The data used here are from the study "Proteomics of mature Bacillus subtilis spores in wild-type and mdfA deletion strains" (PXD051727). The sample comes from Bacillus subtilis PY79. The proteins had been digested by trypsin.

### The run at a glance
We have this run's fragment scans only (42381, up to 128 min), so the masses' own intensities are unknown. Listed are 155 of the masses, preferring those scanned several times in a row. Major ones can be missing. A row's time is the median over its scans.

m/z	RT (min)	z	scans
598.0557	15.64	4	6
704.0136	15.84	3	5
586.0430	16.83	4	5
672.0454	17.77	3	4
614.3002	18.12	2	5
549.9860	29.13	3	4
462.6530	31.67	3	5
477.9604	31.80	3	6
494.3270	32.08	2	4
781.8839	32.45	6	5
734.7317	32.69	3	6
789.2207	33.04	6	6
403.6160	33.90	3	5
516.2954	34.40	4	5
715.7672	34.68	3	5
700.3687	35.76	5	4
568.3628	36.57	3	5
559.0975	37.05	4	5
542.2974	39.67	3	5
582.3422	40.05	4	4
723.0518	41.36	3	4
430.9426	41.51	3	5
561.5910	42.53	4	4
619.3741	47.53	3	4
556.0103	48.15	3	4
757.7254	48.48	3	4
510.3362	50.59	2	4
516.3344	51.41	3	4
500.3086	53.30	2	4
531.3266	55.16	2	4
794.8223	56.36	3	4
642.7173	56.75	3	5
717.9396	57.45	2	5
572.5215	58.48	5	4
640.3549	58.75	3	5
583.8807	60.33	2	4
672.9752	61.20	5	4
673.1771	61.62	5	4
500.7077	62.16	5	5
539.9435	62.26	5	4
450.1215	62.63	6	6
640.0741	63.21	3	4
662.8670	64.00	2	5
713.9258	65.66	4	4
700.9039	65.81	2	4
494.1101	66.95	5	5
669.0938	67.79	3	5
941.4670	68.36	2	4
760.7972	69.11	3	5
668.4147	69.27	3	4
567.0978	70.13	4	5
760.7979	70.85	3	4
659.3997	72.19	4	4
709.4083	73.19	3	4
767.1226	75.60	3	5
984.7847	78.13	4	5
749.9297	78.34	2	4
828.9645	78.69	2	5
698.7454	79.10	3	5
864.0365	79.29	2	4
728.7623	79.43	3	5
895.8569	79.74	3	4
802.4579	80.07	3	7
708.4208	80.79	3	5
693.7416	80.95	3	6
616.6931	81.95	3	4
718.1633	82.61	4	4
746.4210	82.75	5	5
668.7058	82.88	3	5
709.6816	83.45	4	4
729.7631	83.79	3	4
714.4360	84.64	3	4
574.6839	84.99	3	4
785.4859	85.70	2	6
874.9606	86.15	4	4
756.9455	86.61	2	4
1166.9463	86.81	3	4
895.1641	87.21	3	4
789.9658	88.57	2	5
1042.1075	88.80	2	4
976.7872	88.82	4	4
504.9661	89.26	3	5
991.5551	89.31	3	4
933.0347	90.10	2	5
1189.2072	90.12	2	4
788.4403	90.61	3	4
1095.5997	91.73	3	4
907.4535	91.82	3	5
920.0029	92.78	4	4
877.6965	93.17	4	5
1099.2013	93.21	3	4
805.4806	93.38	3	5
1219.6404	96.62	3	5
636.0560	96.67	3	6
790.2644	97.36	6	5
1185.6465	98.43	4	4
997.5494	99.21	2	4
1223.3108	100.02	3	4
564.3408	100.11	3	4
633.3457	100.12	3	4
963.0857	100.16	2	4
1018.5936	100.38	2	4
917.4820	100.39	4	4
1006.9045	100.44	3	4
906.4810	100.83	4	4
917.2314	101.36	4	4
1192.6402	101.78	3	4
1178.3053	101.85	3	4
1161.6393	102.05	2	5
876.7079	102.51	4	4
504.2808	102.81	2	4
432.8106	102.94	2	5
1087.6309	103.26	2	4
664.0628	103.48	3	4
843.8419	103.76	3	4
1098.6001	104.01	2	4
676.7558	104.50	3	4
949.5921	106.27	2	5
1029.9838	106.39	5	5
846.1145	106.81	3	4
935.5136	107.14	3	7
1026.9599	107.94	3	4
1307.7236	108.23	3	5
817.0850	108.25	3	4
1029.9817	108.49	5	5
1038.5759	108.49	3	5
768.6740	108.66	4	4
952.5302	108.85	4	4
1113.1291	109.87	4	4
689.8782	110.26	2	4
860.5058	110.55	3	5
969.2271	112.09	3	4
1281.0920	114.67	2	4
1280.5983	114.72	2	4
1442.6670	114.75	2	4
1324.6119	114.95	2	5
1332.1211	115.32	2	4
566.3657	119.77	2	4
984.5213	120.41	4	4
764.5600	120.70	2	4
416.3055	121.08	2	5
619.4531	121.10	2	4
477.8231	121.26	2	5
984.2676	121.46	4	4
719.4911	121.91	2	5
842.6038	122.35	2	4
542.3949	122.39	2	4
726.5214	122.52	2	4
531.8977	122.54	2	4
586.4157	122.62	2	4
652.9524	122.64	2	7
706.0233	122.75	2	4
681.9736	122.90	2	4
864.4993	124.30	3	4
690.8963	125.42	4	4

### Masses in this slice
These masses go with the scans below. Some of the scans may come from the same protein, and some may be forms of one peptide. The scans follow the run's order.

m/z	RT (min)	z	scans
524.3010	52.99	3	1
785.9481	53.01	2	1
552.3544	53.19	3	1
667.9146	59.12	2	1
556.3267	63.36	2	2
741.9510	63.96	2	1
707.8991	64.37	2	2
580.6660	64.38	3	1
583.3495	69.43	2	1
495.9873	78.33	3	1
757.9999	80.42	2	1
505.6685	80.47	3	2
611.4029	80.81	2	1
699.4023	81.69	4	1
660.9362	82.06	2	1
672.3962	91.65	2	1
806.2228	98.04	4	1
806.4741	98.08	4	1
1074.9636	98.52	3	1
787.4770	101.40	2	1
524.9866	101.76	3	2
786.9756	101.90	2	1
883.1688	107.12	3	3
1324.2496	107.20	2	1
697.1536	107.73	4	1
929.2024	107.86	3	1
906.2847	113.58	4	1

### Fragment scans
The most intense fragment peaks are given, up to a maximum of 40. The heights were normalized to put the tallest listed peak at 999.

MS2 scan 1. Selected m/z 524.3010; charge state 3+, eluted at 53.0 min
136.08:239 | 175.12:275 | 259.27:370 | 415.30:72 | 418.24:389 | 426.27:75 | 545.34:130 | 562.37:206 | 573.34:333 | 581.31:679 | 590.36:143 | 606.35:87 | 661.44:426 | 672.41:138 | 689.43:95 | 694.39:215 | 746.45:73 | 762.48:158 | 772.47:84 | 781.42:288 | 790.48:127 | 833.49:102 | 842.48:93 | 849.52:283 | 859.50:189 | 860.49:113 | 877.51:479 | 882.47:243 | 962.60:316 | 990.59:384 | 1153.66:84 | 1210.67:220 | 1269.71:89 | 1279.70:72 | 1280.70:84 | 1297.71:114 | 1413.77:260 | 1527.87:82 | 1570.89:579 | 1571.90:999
Fragment ions:
175.12  y1+ +R
418.24  y4+ +GSV
581.31  y5+ +Y
694.39  y6+ +L
781.42  y7+ +S
882.47  y8+ +T
590.36  b3+ +(+229.16)-RGF
689.43  b4+ +V
790.48  b5+ +T
877.51  b6+ +S
990.59  b7+ +L
1153.66  b8+ +Y
1210.67  b9+ +G
1297.71  b10+ +S
426.27  b2-NH3+
573.34  b3-NH3+
672.41  b4-NH3+
772.47  b5-H2O+
859.50  b6-H2O+
860.49  b6-NH3+
1279.70  b10-H2O+
415.30  a2+
562.37  a3+
661.44  a4+
762.48  a5+
849.52  a6+
962.60  a7+
1269.71  a10+
1570.89  precursor+
136.08  imm. Y
1280.70  b10-H2O+ 13C
1571.90  precursor+ 13C
What it could be: {"(+229.16)-RGFVTSLYGSVR": "99%"}
Protein: Uncharacterized MFS-type transporter YitG (yitG, Q796Q1)

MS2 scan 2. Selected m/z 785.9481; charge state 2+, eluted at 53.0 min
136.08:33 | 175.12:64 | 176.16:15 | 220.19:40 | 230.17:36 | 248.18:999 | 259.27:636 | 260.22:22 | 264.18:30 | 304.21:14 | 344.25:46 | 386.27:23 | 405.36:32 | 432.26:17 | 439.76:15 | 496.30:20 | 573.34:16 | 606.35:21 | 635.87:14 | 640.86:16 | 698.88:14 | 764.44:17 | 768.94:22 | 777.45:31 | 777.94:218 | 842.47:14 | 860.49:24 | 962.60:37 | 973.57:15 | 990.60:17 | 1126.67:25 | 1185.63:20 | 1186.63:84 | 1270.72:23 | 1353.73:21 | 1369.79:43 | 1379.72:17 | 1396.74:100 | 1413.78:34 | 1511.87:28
Fragment ions:
175.12  y1+ +R
1185.63  y11+
386.27  b1+ +(+229.16)-R
990.60  b7+
573.34  b3-NH3+
860.49  b6-NH3+
973.57  b7-NH3+
640.86  b10-NH3++
1379.72  b11-NH3+
962.60  a7+
777.45  precursor-NH3++
136.08  imm. Y
230.17  cleaved tag
What it could be: {"(+229.16)-RGFVTSLYGSVR": "90%"}
Protein: Uncharacterized MFS-type transporter YitG (yitG, Q796Q1)

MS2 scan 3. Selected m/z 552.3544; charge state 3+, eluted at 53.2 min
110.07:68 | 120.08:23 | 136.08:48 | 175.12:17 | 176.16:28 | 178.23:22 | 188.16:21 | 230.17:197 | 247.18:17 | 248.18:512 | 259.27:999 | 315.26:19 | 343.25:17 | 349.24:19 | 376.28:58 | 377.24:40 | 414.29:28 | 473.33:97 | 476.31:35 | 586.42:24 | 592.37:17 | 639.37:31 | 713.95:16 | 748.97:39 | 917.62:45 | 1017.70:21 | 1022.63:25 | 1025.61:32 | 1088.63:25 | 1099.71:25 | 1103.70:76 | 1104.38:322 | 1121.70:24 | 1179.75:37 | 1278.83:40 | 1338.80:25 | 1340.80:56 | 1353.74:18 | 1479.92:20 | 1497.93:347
Fragment ions:
376.28  y1+ +K(+229.16)
473.33  y2+ +P
917.62  y4+ +SK(+229.16)
1179.75  y6+ +YV
1278.83  y7+ +V
377.24  b1+ +(+229.16)-F
476.31  b2+ +V
639.37  b3+ +Y
349.24  a1+
120.08  imm. F
136.08  imm. Y
230.17  cleaved tag
What it could be: {"(+229.16)-FVYVSK(+229.16)PK(+229.16)": "90%"}
Protein: Uncharacterized protein YnzB (ynzB, O31807)

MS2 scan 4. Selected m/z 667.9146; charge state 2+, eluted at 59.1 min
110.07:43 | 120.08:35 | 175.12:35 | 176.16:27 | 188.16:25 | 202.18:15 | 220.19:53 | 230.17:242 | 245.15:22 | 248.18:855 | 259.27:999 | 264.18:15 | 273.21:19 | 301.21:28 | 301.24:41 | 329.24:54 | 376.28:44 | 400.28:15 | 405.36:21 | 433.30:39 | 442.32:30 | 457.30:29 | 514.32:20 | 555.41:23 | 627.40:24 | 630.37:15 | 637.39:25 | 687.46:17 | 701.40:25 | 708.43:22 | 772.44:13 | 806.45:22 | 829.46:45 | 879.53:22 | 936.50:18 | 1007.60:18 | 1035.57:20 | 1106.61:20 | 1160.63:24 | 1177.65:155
Fragment ions:
376.28  y1+ +K(+229.16)
433.30  y2+ +G
637.39  y4+ +GF
708.43  y5+ +A
329.24  b1+ +(+229.16)-V
457.30  b2+ +Q
514.32  b3+ +G
627.40  b4+ +L
301.24  a1+
120.08  imm. F
230.17  cleaved tag
What it could be: {"(+229.16)-VQGLAGFGK(+229.16)": "90%"}
Protein: DNA polymerase/3'-5' exonuclease PolX (polX, P94544)
Likely also present: (+229.16)-AVETAAGFLAR, 2+, precursor 667.88. Ions: y1+ 175.12, b2+ 400.28, b4+ 630.37, b5+ 701.40, b6+ 772.44, y8+ 806.45, b7+ 829.46

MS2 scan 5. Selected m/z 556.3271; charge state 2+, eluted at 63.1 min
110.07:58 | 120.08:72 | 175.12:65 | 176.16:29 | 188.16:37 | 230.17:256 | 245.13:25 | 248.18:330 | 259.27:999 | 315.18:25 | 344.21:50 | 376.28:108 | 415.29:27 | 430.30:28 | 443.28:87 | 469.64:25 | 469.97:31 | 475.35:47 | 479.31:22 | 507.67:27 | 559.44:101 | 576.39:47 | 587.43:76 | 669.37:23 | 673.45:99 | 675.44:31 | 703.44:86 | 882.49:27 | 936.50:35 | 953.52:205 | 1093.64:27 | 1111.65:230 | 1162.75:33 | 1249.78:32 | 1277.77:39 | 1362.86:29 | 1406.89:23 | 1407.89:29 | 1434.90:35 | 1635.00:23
Fragment ions:
175.12  y1+ +R
669.37  y5+
344.21  b1+ +(+229.16)-N
443.28  b2+ +V
703.44  b4+ +LF
245.13  y2-NH3+
415.29  a2+
675.44  a4+
1111.65  precursor+
120.08  imm. F
230.17  cleaved tag
What it could be: {"(+229.16)-NVLFFSR": "90%"}
Protein: Beta sliding clamp (dnaN, P05649)

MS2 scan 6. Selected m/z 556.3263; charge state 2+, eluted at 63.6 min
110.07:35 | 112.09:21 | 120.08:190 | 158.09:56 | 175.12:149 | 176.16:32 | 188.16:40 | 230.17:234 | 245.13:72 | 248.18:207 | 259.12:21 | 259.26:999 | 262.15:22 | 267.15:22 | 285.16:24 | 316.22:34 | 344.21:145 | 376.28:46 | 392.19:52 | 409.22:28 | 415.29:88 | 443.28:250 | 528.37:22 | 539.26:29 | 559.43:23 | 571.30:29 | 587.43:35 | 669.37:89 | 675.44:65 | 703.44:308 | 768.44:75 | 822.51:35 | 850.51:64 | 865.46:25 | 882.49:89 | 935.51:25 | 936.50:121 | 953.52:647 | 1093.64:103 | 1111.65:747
The same precursor as scan 5. Recurring here: scan 5's b1+, b2+, b4+, y1+ and y5+.
Fragment ions:
175.12  y1+ +R
262.15  y2+ +S
409.22  y3+ +F
669.37  y5+ +LF
768.44  y6+ +V
344.21  b1+ +(+229.16)-N
443.28  b2+ +V
703.44  b4+ +LF
850.51  b5+ +F
158.09  y1-NH3+
245.13  y2-NH3+
392.19  y3-NH3+
539.26  y4-NH3+
316.22  a1+
415.29  a2+
528.37  a3+
675.44  a4+
822.51  a5+
1111.65  precursor+
112.09  imm. R-NH3
120.08  imm. F
230.17  cleaved tag
What it could be: {"(+229.16)-NVLFFSR": "99%"}
Protein: Beta sliding clamp (dnaN, P05649)

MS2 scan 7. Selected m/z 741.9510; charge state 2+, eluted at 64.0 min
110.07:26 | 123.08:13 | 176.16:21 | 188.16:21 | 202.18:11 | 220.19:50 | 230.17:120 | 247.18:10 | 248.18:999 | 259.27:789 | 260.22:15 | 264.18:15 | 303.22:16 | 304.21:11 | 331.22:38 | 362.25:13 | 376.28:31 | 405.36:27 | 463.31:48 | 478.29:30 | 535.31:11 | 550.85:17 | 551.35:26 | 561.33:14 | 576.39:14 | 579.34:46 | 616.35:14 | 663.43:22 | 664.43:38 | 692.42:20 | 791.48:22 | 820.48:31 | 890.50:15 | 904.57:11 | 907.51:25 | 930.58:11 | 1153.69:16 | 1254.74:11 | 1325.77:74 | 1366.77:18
Fragment ions:
376.28  y1+ +K(+229.16)
463.31  y2+ +S
576.39  y3+ +I
663.43  y4+ +S
791.48  y5+ +Q
904.57  y6+ +L
331.22  b1+ +(+229.16)-T
478.29  b2+ +F
579.34  b3+ +T
692.42  b4+ +L
820.48  b5+ +Q
907.51  b6+ +S
561.33  b3-H2O+
303.22  a1+
551.35  a3+
664.43  a4+
230.17  cleaved tag
What it could be: {"(+229.16)-TFTLQSISK(+229.16)": "90%"}
Protein: Glutaminase 2 (glsA2, O07637)

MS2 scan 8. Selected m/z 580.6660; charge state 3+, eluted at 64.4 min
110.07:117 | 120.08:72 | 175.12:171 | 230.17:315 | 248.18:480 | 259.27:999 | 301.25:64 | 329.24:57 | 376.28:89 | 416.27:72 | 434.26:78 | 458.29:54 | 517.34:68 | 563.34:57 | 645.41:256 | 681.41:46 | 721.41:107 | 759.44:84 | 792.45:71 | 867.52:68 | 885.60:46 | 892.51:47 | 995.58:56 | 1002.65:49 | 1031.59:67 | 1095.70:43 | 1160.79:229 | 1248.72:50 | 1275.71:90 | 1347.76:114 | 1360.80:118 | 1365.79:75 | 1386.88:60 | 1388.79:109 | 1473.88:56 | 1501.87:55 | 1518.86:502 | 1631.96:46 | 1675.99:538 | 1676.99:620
Fragment ions:
175.12  y1+ +R
645.41  y5+
329.24  b1+ +(+229.16)-V
416.27  b2+ +S
563.34  b3+ +F
721.41  b5+ +TG
792.45  b6+ +A
1347.76  y12-CH4SO+
1031.59  b8-CH4SO+
1275.71  b10-CH4SO+
1388.79  b11-CH4SO+
1501.87  b12-CH4SO+
301.25  a1+
120.08  imm. F
230.17  cleaved tag
What it could be: {"(+229.16)-VSFTGAM(+15.99)RPFLIR": "90%"}
Protein: Beta sliding clamp (dnaN, P05649)

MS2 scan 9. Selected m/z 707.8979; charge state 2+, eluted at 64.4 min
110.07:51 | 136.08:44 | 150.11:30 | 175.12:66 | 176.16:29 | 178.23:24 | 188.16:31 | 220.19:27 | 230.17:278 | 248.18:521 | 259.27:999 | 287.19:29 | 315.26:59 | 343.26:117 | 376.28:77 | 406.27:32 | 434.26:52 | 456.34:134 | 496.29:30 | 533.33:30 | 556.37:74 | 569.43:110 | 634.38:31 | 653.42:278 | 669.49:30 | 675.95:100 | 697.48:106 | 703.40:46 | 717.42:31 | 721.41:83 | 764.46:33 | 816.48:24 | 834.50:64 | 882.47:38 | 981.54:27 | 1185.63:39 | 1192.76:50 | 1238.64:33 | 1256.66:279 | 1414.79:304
Relative to scan 1, this peptide measures about 156.10 Da lighter. Recurring here: that scan's y1+ and y8+. Moved by the same mass: that scan's b3+ to 434.26 (b2+ here), b4+ to 533.33 (b3+ here), b5+ to 634.38 (b4+ here), b6+ to 721.41 (b5+ here), b7+ to 834.50 (b6+ here).
Fragment ions:
175.12  y1+ +R
882.47  y8+
981.54  y9+ +V
287.19  b1+ +(+229.16)-G
434.26  b2+ +F
533.33  b3+ +V
634.38  b4+ +T
721.41  b5+ +S
834.50  b6+ +L
703.40  b5-H2O+
816.48  b6-H2O+
406.27  a2+
1414.79  precursor+
136.08  imm. Y
230.17  cleaved tag
What it could be: {"(+229.16)-GFVTSLYGSVR": "90%"}
Protein: Uncharacterized MFS-type transporter YitG (yitG, Q796Q1)

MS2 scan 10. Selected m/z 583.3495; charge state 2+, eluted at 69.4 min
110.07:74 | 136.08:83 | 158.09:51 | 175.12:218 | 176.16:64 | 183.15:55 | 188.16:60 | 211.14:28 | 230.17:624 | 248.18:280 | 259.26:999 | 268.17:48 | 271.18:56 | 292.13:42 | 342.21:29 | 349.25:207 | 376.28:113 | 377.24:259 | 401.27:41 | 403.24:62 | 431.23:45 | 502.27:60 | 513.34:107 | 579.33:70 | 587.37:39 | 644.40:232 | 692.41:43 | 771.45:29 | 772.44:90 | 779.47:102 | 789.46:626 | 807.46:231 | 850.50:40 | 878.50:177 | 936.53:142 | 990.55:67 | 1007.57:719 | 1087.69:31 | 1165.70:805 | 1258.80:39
Fragment ions:
175.12  y1+ +R
579.33  y5+
692.41  y6+ +I
789.46  y7+ +P
377.24  b1+ +(+229.16)-F
587.37  b3+ +PI
644.40  b4+ +G
807.46  b5+ +Y
878.50  b6+ +A
158.09  y1-NH3+
271.18  y2-NH3+
342.21  y3-NH3+
772.44  y7-NH3+
349.25  a1+
779.47  a5+
850.50  a6+
1165.70  precursor+
268.17  int(PIG)
292.13  int(GYA)
431.23  int(PIGY)
502.27  int(PIGYA)
136.08  imm. Y
230.17  cleaved tag
What it could be: {"(+229.16)-FPIGYALR": "99%"}
Protein: DNA polymerase/3'-5' exonuclease PolX (polX, P94544)

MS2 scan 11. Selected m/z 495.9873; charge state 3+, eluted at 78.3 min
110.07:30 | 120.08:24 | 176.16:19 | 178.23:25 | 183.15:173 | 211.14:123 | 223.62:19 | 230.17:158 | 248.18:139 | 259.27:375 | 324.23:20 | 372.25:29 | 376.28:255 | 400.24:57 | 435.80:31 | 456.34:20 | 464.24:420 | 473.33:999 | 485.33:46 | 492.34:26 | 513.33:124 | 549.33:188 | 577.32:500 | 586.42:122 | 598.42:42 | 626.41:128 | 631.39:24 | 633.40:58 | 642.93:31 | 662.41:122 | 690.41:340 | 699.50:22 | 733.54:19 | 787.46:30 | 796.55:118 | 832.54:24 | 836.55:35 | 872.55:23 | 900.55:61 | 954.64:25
Fragment ions:
376.28  y1+ +K(+229.16)
473.33  y2+ +P
586.42  y3+ +L
699.50  y4+ +I
796.55  y5+ +P
464.24  b2+ +(+229.16)-SM(+15.99)
577.32  b3+ +L
690.41  b4+ +I
787.46  b5+ +P
900.55  b6+ +I
400.24  b2-CH4SO+
513.33  b3-CH4SO+
626.41  b4-CH4SO+
836.55  b6-CH4SO+
549.33  a3+
662.41  a4+
872.55  a6+
183.15  int(IP-CO)
211.14  int(IP)
324.23  int(LIP)
230.17  cleaved tag
What it could be: {"(+229.16)-SM(+15.99)LIPILPK(+229.16)": "99%"}
Protein: Uncharacterized MFS-type transporter YitG (yitG, Q796Q1)

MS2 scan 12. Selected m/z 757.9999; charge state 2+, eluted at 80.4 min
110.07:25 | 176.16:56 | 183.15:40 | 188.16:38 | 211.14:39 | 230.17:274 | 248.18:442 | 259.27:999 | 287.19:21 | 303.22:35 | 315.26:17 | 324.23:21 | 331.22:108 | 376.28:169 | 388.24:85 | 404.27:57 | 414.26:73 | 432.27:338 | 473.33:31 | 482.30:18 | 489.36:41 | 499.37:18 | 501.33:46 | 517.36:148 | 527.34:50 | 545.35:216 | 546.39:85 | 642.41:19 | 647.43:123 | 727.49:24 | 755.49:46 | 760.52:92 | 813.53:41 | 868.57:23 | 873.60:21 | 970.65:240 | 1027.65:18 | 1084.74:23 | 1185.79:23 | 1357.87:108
Fragment ions:
376.28  y1+ +K(+229.16)
489.36  y2+ +I
546.39  y3+ +G
647.43  y4+ +T
760.52  y5+ +L
873.60  y6+ +I
970.65  y7+ +P
331.22  b1+ +(+229.16)-T
432.27  b2+ +T
545.35  b3+ +I
642.41  b4+ +P
755.49  b5+ +I
868.57  b6+ +L
414.26  b2-H2O+
527.34  b3-H2O+
303.22  a1+
404.27  a2+
517.36  a3+
727.49  a5+
183.15  int(IP-CO)
211.14  int(IP)
324.23  int(IPI)
482.30  int(PILTG)
230.17  cleaved tag
What it could be: {"(+229.16)-TTIPILTGIK(+229.16)": "99%"}
Protein: Beta sliding clamp (dnaN, P05649)

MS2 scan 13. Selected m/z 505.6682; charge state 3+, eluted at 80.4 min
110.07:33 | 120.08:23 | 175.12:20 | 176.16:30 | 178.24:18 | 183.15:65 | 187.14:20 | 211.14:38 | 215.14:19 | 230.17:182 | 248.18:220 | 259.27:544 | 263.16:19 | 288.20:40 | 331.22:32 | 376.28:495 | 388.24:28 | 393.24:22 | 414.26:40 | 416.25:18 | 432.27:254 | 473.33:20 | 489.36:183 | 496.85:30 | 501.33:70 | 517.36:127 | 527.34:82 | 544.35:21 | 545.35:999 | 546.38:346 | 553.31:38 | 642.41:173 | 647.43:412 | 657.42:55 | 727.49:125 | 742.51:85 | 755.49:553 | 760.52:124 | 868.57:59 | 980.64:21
Same neutral mass as scan 12, at another charge and at about the same time. Recurring here: that scan's b4+, b5+, b6+, y1+, y2+, y3+, y4+ and y5+.
Fragment ions:
376.28  y1+ +K(+229.16)
489.36  y2+ +I
546.38  y3+ +G
647.43  y4+ +T
760.52  y5+ +L
331.22  b1+ +(+229.16)-T
432.27  b2+ +T
545.35  b3+ +I
642.41  b4+ +P
755.49  b5+ +I
868.57  b6+ +L
742.51  y5-H2O+
414.26  b2-H2O+
527.34  b3-H2O+
517.36  a3+
727.49  a5+
183.15  int(IP-CO)
187.14  int(TI-CO)
211.14  int(IP)
215.14  int(TI)
230.17  cleaved tag
What it could be: {"(+229.16)-TTIPILTGIK(+229.16)": "99%"}
Protein: Beta sliding clamp (dnaN, P05649)

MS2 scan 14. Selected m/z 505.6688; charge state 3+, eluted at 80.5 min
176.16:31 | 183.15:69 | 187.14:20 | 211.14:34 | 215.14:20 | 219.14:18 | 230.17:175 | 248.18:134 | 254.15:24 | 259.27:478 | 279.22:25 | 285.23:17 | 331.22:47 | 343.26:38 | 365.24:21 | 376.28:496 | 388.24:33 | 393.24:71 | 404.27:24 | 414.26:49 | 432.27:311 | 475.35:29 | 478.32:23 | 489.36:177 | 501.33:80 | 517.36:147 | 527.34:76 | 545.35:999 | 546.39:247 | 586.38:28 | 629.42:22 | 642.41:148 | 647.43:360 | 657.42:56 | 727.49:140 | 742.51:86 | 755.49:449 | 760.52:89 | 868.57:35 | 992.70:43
The same neutral mass as scan 12, at another charge and at about the same time. The peaks in common include scan 12's b4+, b5+, b6+, y1+, y2+, y3+, y4+ and y5+.
Fragment ions:
376.28  y1+ +K(+229.16)
489.36  y2+ +I
546.39  y3+ +G
647.43  y4+ +T
760.52  y5+ +L
331.22  b1+ +(+229.16)-T
432.27  b2+ +T
545.35  b3+ +I
642.41  b4+ +P
755.49  b5+ +I
868.57  b6+ +L
629.42  y4-H2O+
742.51  y5-H2O+
414.26  b2-H2O+
527.34  b3-H2O+
404.27  a2+
517.36  a3+
727.49  a5+
183.15  int(IP-CO)
187.14  int(TI-CO)
211.14  int(IP)
215.14  int(TI)
230.17  cleaved tag
What it could be: {"(+229.16)-TTIPILTGIK(+229.16)": "99%"}
Protein: Beta sliding clamp (dnaN, P05649)

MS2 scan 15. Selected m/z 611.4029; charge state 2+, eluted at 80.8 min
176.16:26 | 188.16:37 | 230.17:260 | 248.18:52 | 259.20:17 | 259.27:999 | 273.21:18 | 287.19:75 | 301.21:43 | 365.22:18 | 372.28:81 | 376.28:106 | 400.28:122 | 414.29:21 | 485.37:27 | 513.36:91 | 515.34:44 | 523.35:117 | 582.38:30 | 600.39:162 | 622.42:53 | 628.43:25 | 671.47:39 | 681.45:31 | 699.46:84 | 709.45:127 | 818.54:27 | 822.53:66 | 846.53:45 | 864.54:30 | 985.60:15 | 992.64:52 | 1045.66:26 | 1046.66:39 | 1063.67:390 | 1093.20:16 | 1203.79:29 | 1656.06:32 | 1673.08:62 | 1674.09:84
Fragment ions:
376.28  y1+ +K(+229.16)
523.35  y2+ +F
622.42  y3+ +V
709.45  y4+ +S
822.53  y5+ +L
287.19  b1+ +(+229.16)-G
400.28  b2+ +L
513.36  b3+ +L
600.39  b4+ +S
699.46  b5+ +V
846.53  b6+ +F
582.38  b4-H2O+
681.45  b5-H2O+
259.20  a1+
372.28  a2+
485.37  a3+
671.47  a5+
818.54  a6+
230.17  cleaved tag
What it could be: {"(+229.16)-GLLSVFK(+229.16)": "99%"}
Protein: Uncharacterized MFS-type transporter YitG (yitG, Q796Q1)

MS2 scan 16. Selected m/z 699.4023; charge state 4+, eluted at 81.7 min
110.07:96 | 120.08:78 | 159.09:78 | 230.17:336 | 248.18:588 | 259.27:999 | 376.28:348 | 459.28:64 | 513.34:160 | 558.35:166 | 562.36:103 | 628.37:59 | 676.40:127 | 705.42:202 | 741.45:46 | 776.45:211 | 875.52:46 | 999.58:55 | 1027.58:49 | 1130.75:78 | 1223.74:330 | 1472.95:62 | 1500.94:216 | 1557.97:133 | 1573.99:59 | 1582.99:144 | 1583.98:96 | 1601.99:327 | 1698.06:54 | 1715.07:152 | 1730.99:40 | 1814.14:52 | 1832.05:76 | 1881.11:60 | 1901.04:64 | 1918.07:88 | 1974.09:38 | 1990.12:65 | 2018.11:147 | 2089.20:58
Fragment ions:
376.28  y1+ +K(+229.16)
562.36  y2+ +W
676.40  y3+ +N
1918.07  y15+
459.28  b2+ +(+229.16)-QT
558.35  b3+ +V
705.42  b4+ +F
776.45  b5+ +A
875.52  b6+ +V
2018.11  b17+
1901.04  y15-NH3+
1990.12  a17+
120.08  imm. F
159.09  imm. W
230.17  cleaved tag
What it could be: {"(+229.16)-QTVFAVSTSETRPILTGVNWK(+229.16) isolated at M+2": "90%"}
Protein: Beta sliding clamp (dnaN, P05649)

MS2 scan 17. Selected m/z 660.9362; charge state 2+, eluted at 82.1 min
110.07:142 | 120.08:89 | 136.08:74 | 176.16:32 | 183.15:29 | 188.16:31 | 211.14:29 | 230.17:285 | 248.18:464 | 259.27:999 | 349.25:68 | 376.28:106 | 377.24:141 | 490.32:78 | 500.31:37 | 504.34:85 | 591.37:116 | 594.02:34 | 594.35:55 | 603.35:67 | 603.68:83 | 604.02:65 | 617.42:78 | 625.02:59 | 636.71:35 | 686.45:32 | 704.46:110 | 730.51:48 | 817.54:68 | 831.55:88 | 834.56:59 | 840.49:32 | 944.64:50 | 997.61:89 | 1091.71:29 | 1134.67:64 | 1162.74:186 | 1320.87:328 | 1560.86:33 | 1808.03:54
Fragment ions:
376.28  y1+ +K(+229.16)
504.34  y2+ +Q
617.42  y3+ +L
730.51  y4+ +L
831.55  y5+ +T
944.64  y6+ +I
377.24  b1+ +(+229.16)-F
490.32  b2+ +I
591.37  b3+ +T
704.46  b4+ +L
817.54  b5+ +L
686.45  b4-H2O+
349.25  a1+
1320.87  precursor+
120.08  imm. F
230.17  cleaved tag
What it could be: {"(+229.16)-FITLLQK(+229.16)": "99%"}
Protein: UPF0178 protein YqxD (yqxD, P17868)

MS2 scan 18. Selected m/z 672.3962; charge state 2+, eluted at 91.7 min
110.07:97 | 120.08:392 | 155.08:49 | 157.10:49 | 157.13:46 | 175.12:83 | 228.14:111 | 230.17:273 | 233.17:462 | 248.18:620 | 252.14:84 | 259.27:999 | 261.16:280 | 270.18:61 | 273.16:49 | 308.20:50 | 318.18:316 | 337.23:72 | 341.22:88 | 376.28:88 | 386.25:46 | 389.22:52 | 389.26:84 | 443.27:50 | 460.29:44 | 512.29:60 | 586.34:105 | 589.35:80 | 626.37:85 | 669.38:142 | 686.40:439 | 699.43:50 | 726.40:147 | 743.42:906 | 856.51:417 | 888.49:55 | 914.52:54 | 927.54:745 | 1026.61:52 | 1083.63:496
Fragment ions:
175.12  y1+ +R
589.35  y5+
686.40  y6+ +P
743.42  y7+ +G
856.51  y8+ +I
927.54  y9+ +A
1026.61  y10+ +V
1083.63  y11+ +G
261.16  b2+ +FL
318.18  b3+ +G
669.38  y6-NH3+
726.40  y7-NH3+
233.17  a2+
155.08  int(GP)
157.10  int(GV)
228.14  int(GVA)
252.14  int(GPP)
270.18  int(LGV)
308.20  int(PPI)
341.22  int(LGVA)
512.29  int(PPIFG)
120.08  imm. F
What it could be: {"FLGVAIGPPIFGR": "99%"}
Protein: Uncharacterized MFS-type transporter YitG (yitG, Q796Q1)

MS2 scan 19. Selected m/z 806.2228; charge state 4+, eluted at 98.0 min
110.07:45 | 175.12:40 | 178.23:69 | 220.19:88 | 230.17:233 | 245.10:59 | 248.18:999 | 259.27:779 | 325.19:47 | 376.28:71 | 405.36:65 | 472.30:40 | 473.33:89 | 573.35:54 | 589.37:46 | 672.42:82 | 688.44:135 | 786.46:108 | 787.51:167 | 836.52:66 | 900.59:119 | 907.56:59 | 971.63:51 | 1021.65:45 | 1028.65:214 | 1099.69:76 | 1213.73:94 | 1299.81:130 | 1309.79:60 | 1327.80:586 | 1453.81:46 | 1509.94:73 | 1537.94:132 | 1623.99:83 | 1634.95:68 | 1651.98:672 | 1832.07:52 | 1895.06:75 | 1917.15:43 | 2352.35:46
Fragment ions:
175.12  y1+ +R
589.37  y5+
688.44  y6+ +V
787.51  y7+ +V
900.59  y8+ +L
971.63  y9+ +A
1028.65  y10+ +G
1099.69  y11+ +A
1213.73  y12+ +N
472.30  b2+ +(+229.16)-LE
573.35  b3+ +T
672.42  b4+ +V
786.46  b5+ +N
1327.80  b8+ +PSK(+229.16)
1537.94  b10+ +PL
1651.98  b11+ +N
1309.79  b8-H2O+
1634.95  b11-NH3+
1832.07  b13-CH4SO+
1299.81  a8+
1509.94  a10+
1623.99  a11+
245.10  int(PM(+15.99))
325.19  int(PLN)
230.17  cleaved tag
What it could be: {"(+229.16)-LETVNPSK(+229.16)PLNPM(+15.99)INAGALVVTSLIR": "99%"}
Protein: Glutaminase 2 (glsA2, O07637)

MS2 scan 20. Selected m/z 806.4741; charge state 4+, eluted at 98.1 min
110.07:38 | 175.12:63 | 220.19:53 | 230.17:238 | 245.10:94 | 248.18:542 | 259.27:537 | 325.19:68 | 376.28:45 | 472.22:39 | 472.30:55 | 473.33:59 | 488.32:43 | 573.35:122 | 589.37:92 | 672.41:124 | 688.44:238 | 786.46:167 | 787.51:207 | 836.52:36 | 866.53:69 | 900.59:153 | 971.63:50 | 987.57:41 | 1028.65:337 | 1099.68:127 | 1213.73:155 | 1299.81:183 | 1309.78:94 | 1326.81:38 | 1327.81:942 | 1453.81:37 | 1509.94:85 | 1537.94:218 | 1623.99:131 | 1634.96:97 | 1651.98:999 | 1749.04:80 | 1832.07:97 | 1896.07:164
Fragment ions:
175.12  y1+ +R
488.32  y4+ +SLI
589.37  y5+ +T
688.44  y6+ +V
787.51  y7+ +V
900.59  y8+ +L
971.63  y9+ +A
1028.65  y10+ +G
1099.68  y11+ +A
1213.73  y12+ +N
1326.81  y13+ +I
472.30  b2+ +(+229.16)-LE
573.35  b3+ +T
672.41  b4+ +V
786.46  b5+ +N
1327.81  b8+ +PSK(+229.16)
1537.94  b10+ +PL
1651.98  b11+ +N
1749.04  b12+ +P
1896.07  b13+ +M(+15.99)
1309.78  b8-H2O+
1634.96  b11-NH3+
1832.07  b13-CH4SO+
1299.81  a8+
1509.94  a10+
1623.99  a11+
245.10  int(PM(+15.99))
325.19  int(PLN)
472.22  int(LNPM(+15.99))
866.53  int(PSK(+229.16)PLN)
230.17  cleaved tag
What it could be: {"(+229.16)-LETVNPSK(+229.16)PLNPM(+15.99)INAGALVVTSLIR isolated at M+1": "95%"}
Protein: Glutaminase 2 (glsA2, O07637)

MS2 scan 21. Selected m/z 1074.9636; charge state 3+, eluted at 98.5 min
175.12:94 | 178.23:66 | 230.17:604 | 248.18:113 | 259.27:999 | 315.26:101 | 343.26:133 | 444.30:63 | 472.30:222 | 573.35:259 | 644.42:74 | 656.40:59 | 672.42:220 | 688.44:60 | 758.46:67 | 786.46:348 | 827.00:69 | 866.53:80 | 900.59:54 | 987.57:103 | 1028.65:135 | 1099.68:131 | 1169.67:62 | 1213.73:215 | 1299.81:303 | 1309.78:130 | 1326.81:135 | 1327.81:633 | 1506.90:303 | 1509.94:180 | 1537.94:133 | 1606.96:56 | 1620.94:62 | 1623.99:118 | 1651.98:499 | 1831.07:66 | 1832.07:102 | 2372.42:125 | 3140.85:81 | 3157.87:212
Fragment ions:
175.12  y1+ +R
688.44  y6+
900.59  y8+ +LV
1028.65  y10+ +GA
1099.68  y11+ +A
1213.73  y12+ +N
1326.81  y13+ +I
343.26  b1+ +(+229.16)-L
472.30  b2+ +E
573.35  b3+ +T
672.42  b4+ +V
786.46  b5+ +N
1327.81  b8+ +PSK(+229.16)
1537.94  b10+ +PL
1651.98  b11+ +N
1506.90  y15-CH4SO+
1620.94  y16-CH4SO+
1831.07  y18-CH4SO+
2372.42  y21-CH4SO+
1832.07  b13-CH4SO+
315.26  a1+
444.30  a2+
644.42  a4+
758.46  a5+
1299.81  a8+
1509.94  a10+
1623.99  a11+
656.40  int(NPSK(+229.16))
866.53  int(PSK(+229.16)PLN)
230.17  cleaved tag
What it could be: {"(+229.16)-LETVNPSK(+229.16)PLNPM(+15.99)INAGALVVTSLIR isolated at M+1": "95%"}
Protein: Glutaminase 2 (glsA2, O07637)

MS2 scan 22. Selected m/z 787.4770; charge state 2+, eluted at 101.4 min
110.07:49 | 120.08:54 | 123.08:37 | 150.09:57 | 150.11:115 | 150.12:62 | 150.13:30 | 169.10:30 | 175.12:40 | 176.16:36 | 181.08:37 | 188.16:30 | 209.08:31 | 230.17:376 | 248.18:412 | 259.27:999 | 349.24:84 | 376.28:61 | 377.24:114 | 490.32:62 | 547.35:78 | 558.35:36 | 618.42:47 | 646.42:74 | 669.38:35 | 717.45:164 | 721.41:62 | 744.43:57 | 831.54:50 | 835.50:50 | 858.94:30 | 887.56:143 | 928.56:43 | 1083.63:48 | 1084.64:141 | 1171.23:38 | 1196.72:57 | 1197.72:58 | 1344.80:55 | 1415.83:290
Fragment ions:
175.12  y1+ +R
1083.63  y11+
1196.72  y12+ +L
377.24  b1+ +(+229.16)-F
490.32  b2+ +L
547.35  b3+ +G
646.42  b4+ +V
717.45  b5+ +A
887.56  b7+ +IG
669.38  y6-NH3+
349.24  a1+
618.42  a4+
120.08  imm. F
230.17  cleaved tag
1084.64  y11+ 13C
1197.72  y12+ 13C
What it could be: {"(+229.16)-FLGVAIGPPIFGR isolated at M+1": "99%"}
Protein: Uncharacterized MFS-type transporter YitG (yitG, Q796Q1)

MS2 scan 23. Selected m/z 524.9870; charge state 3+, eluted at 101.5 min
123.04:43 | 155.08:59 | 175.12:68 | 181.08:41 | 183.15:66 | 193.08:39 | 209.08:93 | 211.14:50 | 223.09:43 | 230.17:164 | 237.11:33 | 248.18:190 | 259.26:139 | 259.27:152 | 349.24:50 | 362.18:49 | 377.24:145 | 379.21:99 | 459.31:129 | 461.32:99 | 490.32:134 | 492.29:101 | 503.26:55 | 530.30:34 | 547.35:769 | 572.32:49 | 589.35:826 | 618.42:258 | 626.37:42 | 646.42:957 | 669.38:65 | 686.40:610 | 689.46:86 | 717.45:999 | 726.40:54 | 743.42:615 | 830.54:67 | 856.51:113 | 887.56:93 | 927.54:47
Relative to scan 18, the neutral mass is about 229.16 Da heavier. The peaks in common include scan 18's y1+, y5+, y6+, y7+, y8+ and y9+. Shifted by that mass: that scan's b2+ to 490.32, b3+ to 547.35.
Fragment ions:
175.12  y1+ +R
379.21  y3+ +FG
492.29  y4+ +I
589.35  y5+ +P
686.40  y6+ +P
743.42  y7+ +G
856.51  y8+ +I
927.54  y9+ +A
377.24  b1+ +(+229.16)-F
490.32  b2+ +L
547.35  b3+ +G
646.42  b4+ +V
717.45  b5+ +A
830.54  b6+ +I
887.56  b7+ +G
362.18  y3-NH3+
572.32  y5-NH3+
669.38  y6-NH3+
726.40  y7-NH3+
349.24  a1+
618.42  a4+
689.46  a5+
155.08  int(GP)
183.15  int(PI-CO)
211.14  int(PI)
230.17  cleaved tag
What it could be: {"(+229.16)-FLGVAIGPPIFGR": "99%"}
Protein: Uncharacterized MFS-type transporter YitG (yitG, Q796Q1)

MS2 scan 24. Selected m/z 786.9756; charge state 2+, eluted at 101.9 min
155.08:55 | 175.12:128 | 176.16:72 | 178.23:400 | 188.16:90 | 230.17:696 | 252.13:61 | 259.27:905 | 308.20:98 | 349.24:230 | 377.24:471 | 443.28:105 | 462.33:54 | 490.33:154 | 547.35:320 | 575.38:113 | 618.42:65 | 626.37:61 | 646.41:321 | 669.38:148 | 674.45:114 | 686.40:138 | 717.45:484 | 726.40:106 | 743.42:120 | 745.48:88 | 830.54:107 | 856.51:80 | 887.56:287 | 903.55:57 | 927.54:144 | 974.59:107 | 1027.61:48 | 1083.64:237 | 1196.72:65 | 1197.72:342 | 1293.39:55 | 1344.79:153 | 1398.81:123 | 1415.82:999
Same neutral mass as scan 23, at another charge and at about the same time. Shared peaks include scan 23's b5+, b6+, b7+, y1+, y6+, y7+, y8+ and y9+.
Fragment ions:
175.12  y1+ +R
686.40  y6+
743.42  y7+ +G
856.51  y8+ +I
927.54  y9+ +A
1083.64  y11+ +GV
1196.72  y12+ +L
377.24  b1+ +(+229.16)-F
490.33  b2+ +L
547.35  b3+ +G
646.41  b4+ +V
717.45  b5+ +A
830.54  b6+ +I
887.56  b7+ +G
669.38  y6-NH3+
726.40  y7-NH3+
349.24  a1+
462.33  a2+
618.42  a4+
155.08  int(GP)
252.13  int(GPP)
308.20  int(PPI)
230.17  cleaved tag
What it could be: {"(+229.16)-FLGVAIGPPIFGR": "99%"}
Protein: Uncharacterized MFS-type transporter YitG (yitG, Q796Q1)

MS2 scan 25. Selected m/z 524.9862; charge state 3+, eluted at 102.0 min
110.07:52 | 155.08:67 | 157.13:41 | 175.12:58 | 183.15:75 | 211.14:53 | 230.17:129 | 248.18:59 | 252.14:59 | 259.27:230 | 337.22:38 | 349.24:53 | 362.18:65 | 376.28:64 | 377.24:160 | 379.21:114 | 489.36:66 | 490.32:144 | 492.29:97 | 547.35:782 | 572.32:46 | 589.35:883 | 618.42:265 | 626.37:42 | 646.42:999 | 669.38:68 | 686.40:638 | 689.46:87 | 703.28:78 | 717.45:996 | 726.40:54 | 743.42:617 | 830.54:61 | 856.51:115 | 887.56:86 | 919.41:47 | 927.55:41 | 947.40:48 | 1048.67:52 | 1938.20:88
The same neutral mass as scan 24, in a different charge state and at about the same time. The peaks in common include scan 24's b5+, b6+, b7+, y1+, y6+, y7+, y8+ and y9+.
Fragment ions:
175.12  y1+ +R
379.21  y3+ +FG
492.29  y4+ +I
589.35  y5+ +P
686.40  y6+ +P
743.42  y7+ +G
856.51  y8+ +I
927.55  y9+ +A
377.24  b1+ +(+229.16)-F
490.32  b2+ +L
547.35  b3+ +G
646.42  b4+ +V
717.45  b5+ +A
830.54  b6+ +I
887.56  b7+ +G
362.18  y3-NH3+
572.32  y5-NH3+
669.38  y6-NH3+
726.40  y7-NH3+
349.24  a1+
618.42  a4+
689.46  a5+
155.08  int(GP)
183.15  int(PI-CO)
211.14  int(PI)
252.14  int(GPP)
230.17  cleaved tag
What it could be: {"(+229.16)-FLGVAIGPPIFGR": "99%"}
Protein: Uncharacterized MFS-type transporter YitG (yitG, Q796Q1)

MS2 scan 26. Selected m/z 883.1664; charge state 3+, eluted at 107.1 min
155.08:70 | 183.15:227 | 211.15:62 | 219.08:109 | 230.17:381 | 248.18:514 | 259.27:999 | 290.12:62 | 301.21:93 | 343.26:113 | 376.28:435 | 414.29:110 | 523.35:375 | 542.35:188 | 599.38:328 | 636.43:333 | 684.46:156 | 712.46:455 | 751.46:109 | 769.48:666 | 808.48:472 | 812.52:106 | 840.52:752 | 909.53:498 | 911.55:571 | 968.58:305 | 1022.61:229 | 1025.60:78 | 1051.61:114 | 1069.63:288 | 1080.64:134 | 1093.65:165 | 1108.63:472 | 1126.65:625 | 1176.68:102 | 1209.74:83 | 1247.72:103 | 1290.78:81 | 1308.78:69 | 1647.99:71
Fragment ions:
376.28  y1+ +K(+229.16)
523.35  y2+ +F
636.43  y3+ +L
751.46  y4+ +D
808.48  y5+ +G
909.53  y6+ +T
1022.61  y7+ +L
1093.65  y8+ +A
301.21  b1+ +(+229.16)-A
414.29  b2+ +L
542.35  b3+ +Q
599.38  b4+ +G
712.46  b5+ +I
769.48  b6+ +G
840.52  b7+ +A
911.55  b8+ +A
968.58  b9+ +G
1069.63  b10+ +T
1126.65  b11+ +G
1176.68  y9-CH4SO+
1247.72  y10-CH4SO+
1051.61  b10-H2O+
1108.63  b11-H2O+
684.46  a5+
812.52  a7+
155.08  int(GP)
183.15  int(PI-CO)
211.15  int(PI)
219.08  int(AM(+15.99))
290.12  int(AM(+15.99)A)
230.17  cleaved tag
What it could be: {"(+229.16)-ALQGIGAAGTGPIAM(+15.99)ALTGDLFK(+229.16)": "99%"}
Protein: Uncharacterized MFS-type transporter YitG (yitG, Q796Q1)

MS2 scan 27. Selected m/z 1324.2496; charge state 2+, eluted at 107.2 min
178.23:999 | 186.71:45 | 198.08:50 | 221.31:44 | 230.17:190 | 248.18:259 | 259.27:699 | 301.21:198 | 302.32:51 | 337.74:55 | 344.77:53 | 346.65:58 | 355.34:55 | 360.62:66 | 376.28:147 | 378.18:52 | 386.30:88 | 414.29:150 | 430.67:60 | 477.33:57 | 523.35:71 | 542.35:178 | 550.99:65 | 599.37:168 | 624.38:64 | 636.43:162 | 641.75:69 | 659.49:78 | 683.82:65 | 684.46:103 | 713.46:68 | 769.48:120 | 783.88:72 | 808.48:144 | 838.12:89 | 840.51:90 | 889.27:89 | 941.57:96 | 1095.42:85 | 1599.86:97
The same neutral mass as scan 26, in a different charge state and at about the same time. Shared peaks include that scan's b3+, b4+, b6+, b7+, y1+, y2+, y3+ and y5+.
Fragment ions:
376.28  y1+ +K(+229.16)
523.35  y2+ +F
636.43  y3+ +L
808.48  y5+ +GD
301.21  b1+ +(+229.16)-A
414.29  b2+ +L
542.35  b3+ +Q
599.37  b4+ +G
769.48  b6+ +IG
840.51  b7+ +A
386.30  a2+
230.17  cleaved tag
What it could be: {"(+229.16)-ALQGIGAAGTGPIAM(+15.99)ALTGDLFK(+229.16)": "90%"}
Protein: Uncharacterized MFS-type transporter YitG (yitG, Q796Q1)

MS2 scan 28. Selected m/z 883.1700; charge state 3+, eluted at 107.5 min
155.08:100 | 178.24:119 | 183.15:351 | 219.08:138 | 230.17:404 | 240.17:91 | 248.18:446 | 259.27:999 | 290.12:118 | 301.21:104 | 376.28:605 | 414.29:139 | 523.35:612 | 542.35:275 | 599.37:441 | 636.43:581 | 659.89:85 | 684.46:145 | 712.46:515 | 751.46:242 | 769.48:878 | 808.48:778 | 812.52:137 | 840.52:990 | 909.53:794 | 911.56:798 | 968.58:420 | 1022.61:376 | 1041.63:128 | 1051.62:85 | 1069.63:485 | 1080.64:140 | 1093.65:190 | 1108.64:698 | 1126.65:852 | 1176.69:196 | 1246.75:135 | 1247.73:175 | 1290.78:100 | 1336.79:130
The same neutral mass as scan 27, in a different charge state and at about the same time. Shared peaks include scan 27's b3+, b4+, b6+, b7+, y1+, y2+, y3+ and y5+.
Fragment ions:
376.28  y1+ +K(+229.16)
523.35  y2+ +F
636.43  y3+ +L
751.46  y4+ +D
808.48  y5+ +G
909.53  y6+ +T
1022.61  y7+ +L
1093.65  y8+ +A
301.21  b1+ +(+229.16)-A
414.29  b2+ +L
542.35  b3+ +Q
599.37  b4+ +G
712.46  b5+ +I
769.48  b6+ +G
840.52  b7+ +A
911.56  b8+ +A
968.58  b9+ +G
1069.63  b10+ +T
1126.65  b11+ +G
1336.79  b13+ +PI
1176.69  y9-CH4SO+
1247.73  y10-CH4SO+
1051.62  b10-H2O+
1108.64  b11-H2O+
684.46  a5+
812.52  a7+
1041.63  a10+
155.08  int(GP)
219.08  int(AM(+15.99))
290.12  int(AM(+15.99)A)
230.17  cleaved tag
What it could be: {"(+229.16)-ALQGIGAAGTGPIAM(+15.99)ALTGDLFK(+229.16)": "99%"}
Protein: Uncharacterized MFS-type transporter YitG (yitG, Q796Q1)

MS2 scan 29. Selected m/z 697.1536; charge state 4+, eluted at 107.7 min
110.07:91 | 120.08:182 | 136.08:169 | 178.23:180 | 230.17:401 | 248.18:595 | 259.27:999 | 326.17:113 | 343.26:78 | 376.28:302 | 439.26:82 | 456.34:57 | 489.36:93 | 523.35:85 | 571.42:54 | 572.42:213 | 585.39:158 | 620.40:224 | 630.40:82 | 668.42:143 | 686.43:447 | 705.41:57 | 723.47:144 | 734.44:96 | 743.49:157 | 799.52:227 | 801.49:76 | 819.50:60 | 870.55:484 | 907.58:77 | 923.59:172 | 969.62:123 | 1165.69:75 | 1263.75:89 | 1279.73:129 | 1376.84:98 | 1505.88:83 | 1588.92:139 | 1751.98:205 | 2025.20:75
Fragment ions:
376.28  y1+ +K(+229.16)
523.35  y2+ +F
620.40  y3+ +P
734.44  y4+ +N
1263.75  y7+ +K(+229.16)GD
1376.84  y8+ +L
1505.88  y9+ +E
343.26  b1+ +(+229.16)-L
456.34  b2+ +L
585.39  b3+ +E
686.43  b4+ +T
799.52  b5+ +I
870.55  b6+ +A
969.62  b7+ +V
1588.92  y10-CH4SO+
1751.98  y11-CH4SO+
668.42  b4-H2O+
120.08  imm. F
136.08  imm. Y
230.17  cleaved tag
What it could be: {"(+229.16)-LLETIAVYM(+15.99)ELK(+229.16)GDNPFK(+229.16) isolated at M+1": "99%"}
Protein: DNA polymerase/3'-5' exonuclease PolX (polX, P94544)

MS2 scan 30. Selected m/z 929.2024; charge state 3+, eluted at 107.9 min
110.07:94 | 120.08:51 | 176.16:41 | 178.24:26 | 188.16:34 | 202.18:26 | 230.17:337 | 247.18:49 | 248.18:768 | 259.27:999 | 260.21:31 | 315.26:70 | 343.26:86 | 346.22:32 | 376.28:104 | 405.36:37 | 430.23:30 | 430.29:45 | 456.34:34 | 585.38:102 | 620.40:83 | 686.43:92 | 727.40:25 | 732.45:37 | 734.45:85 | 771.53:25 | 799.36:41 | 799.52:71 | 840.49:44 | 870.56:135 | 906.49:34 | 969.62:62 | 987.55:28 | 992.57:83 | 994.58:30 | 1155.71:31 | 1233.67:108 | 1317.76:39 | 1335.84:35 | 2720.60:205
Fragment ions:
376.28  y1+ +K(+229.16)
620.40  y3+ +PF
734.45  y4+ +N
906.49  y6+ +GD
343.26  b1+ +(+229.16)-L
456.34  b2+ +L
585.38  b3+ +E
686.43  b4+ +T
799.52  b5+ +I
870.56  b6+ +A
969.62  b7+ +V
315.26  a1+
120.08  imm. F
230.17  cleaved tag
What it could be: {"(+229.16)-LLETIAVYM(+15.99)ELK(+229.16)GDNPFK(+229.16) isolated at M+1": "99%"}
Protein: DNA polymerase/3'-5' exonuclease PolX (polX, P94544)

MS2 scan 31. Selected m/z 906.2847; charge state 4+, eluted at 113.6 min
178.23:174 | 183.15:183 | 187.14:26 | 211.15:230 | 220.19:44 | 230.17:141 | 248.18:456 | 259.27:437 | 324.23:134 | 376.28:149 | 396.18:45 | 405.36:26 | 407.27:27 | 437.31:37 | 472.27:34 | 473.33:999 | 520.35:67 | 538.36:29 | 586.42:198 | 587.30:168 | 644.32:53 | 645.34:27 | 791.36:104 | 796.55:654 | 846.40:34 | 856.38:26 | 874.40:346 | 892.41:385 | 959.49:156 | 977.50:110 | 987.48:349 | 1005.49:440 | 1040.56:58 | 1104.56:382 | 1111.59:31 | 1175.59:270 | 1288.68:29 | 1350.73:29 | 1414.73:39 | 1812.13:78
Relative to scan 11, the neutral mass is about 2136.17 Da heavier. The peaks in common include scan 11's y1+, y2+, y3+ and y5+.
Fragment ions:
376.28  y1+ +K(+229.16)
473.33  y2+ +P
586.42  y3+ +L
796.55  y5+ +PI
472.27  b2+ +(+229.16)-QN
874.40  b6-NH3+
987.48  b7-NH3+
1414.73  b12-NH3+
324.23  int(IPL)
437.31  int(IPLI)
538.36  int(PLILT)
230.17  cleaved tag
What it could be: {"(+229.16)-QNNGM(+15.99)TIVAIGSIPLILTLGNSM(+15.99)LIPILPK(+229.16)": "60%", "something unlisted": "40%"}
Protein: Uncharacterized MFS-type transporter YitG (yitG, Q796Q1), if the peptide is right

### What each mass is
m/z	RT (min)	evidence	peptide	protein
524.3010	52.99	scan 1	(+229.16)-RGFVTSLYGSVR	yitG
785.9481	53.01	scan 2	(+229.16)-RGFVTSLYGSVR	yitG
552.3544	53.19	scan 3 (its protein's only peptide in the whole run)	(+229.16)-FVYVSK(+229.16)PK(+229.16)	ynzB (rests on one peptide)
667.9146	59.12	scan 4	(+229.16)-VQGLAGFGK(+229.16)	polX
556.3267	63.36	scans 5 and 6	(+229.16)-NVLFFSR	dnaN
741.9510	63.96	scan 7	(+229.16)-TFTLQSISK(+229.16)	glsA2
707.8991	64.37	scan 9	(+229.16)-GFVTSLYGSVR	yitG
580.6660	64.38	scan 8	(+229.16)-VSFTGAM(+15.99)RPFLIR	dnaN
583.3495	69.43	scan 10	(+229.16)-FPIGYALR	polX
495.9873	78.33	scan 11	(+229.16)-SM(+15.99)LIPILPK(+229.16)	yitG
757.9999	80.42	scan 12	(+229.16)-TTIPILTGIK(+229.16)	dnaN
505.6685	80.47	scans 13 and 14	(+229.16)-TTIPILTGIK(+229.16)	dnaN
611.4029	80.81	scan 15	(+229.16)-GLLSVFK(+229.16)	yitG
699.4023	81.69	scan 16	(+229.16)-QTVFAVSTSETRPILTGVNWK(+229.16) isolated at M+2	dnaN
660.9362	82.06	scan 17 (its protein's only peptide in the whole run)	(+229.16)-FITLLQK(+229.16)	yqxD (rests on one peptide)
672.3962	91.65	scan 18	FLGVAIGPPIFGR	yitG
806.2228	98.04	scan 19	(+229.16)-LETVNPSK(+229.16)PLNPM(+15.99)INAGALVVTSLIR	glsA2
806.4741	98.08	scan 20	(+229.16)-LETVNPSK(+229.16)PLNPM(+15.99)INAGALVVTSLIR isolated at M+1	glsA2
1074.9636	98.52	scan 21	(+229.16)-LETVNPSK(+229.16)PLNPM(+15.99)INAGALVVTSLIR isolated at M+1	glsA2
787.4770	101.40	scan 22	(+229.16)-FLGVAIGPPIFGR isolated at M+1	yitG
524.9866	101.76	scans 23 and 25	(+229.16)-FLGVAIGPPIFGR	yitG
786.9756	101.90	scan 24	(+229.16)-FLGVAIGPPIFGR	yitG
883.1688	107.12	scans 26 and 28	(+229.16)-ALQGIGAAGTGPIAM(+15.99)ALTGDLFK(+229.16)	yitG
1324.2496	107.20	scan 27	(+229.16)-ALQGIGAAGTGPIAM(+15.99)ALTGDLFK(+229.16)	yitG
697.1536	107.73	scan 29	(+229.16)-LLETIAVYM(+15.99)ELK(+229.16)GDNPFK(+229.16) isolated at M+1	polX
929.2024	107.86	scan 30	(+229.16)-LLETIAVYM(+15.99)ELK(+229.16)GDNPFK(+229.16) isolated at M+1	polX
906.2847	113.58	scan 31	(+229.16)-QNNGM(+15.99)TIVAIGSIPLILTLGNSM(+15.99)LIPILPK(+229.16) (uncertain)	yitG, if the peptide is right

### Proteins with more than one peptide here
- Scans 1, 2, 9, 11, 15, 18, 22, 23, 24, 25, 26, 27 and 28: 6 peptides of Uncharacterized MFS-type transporter YitG (yitG, Q796Q1). These scans cover residues 27-35, 111-133, 207-213 and 342-366 of its 422 residues. Scan 31 may belong here too.
- Scans 4, 10, 29 and 30: 3 peptides of DNA polymerase/3'-5' exonuclease PolX (polX, P94544). These scans cover residues 9-26, 125-133 and 153-160 of its 570 residues.
- Scans 5, 6, 8, 12, 13, 14 and 16: 4 peptides of Beta sliding clamp (dnaN, P05649). These scans cover residues 25-34, 148-168, 237-243 and 349-361 of its 378 residues.
- Scans 7, 19, 20 and 21: 2 peptides of Glutaminase 2 (glsA2, O07637). These scans cover residues 60-68 and 103-128 of its 309 residues.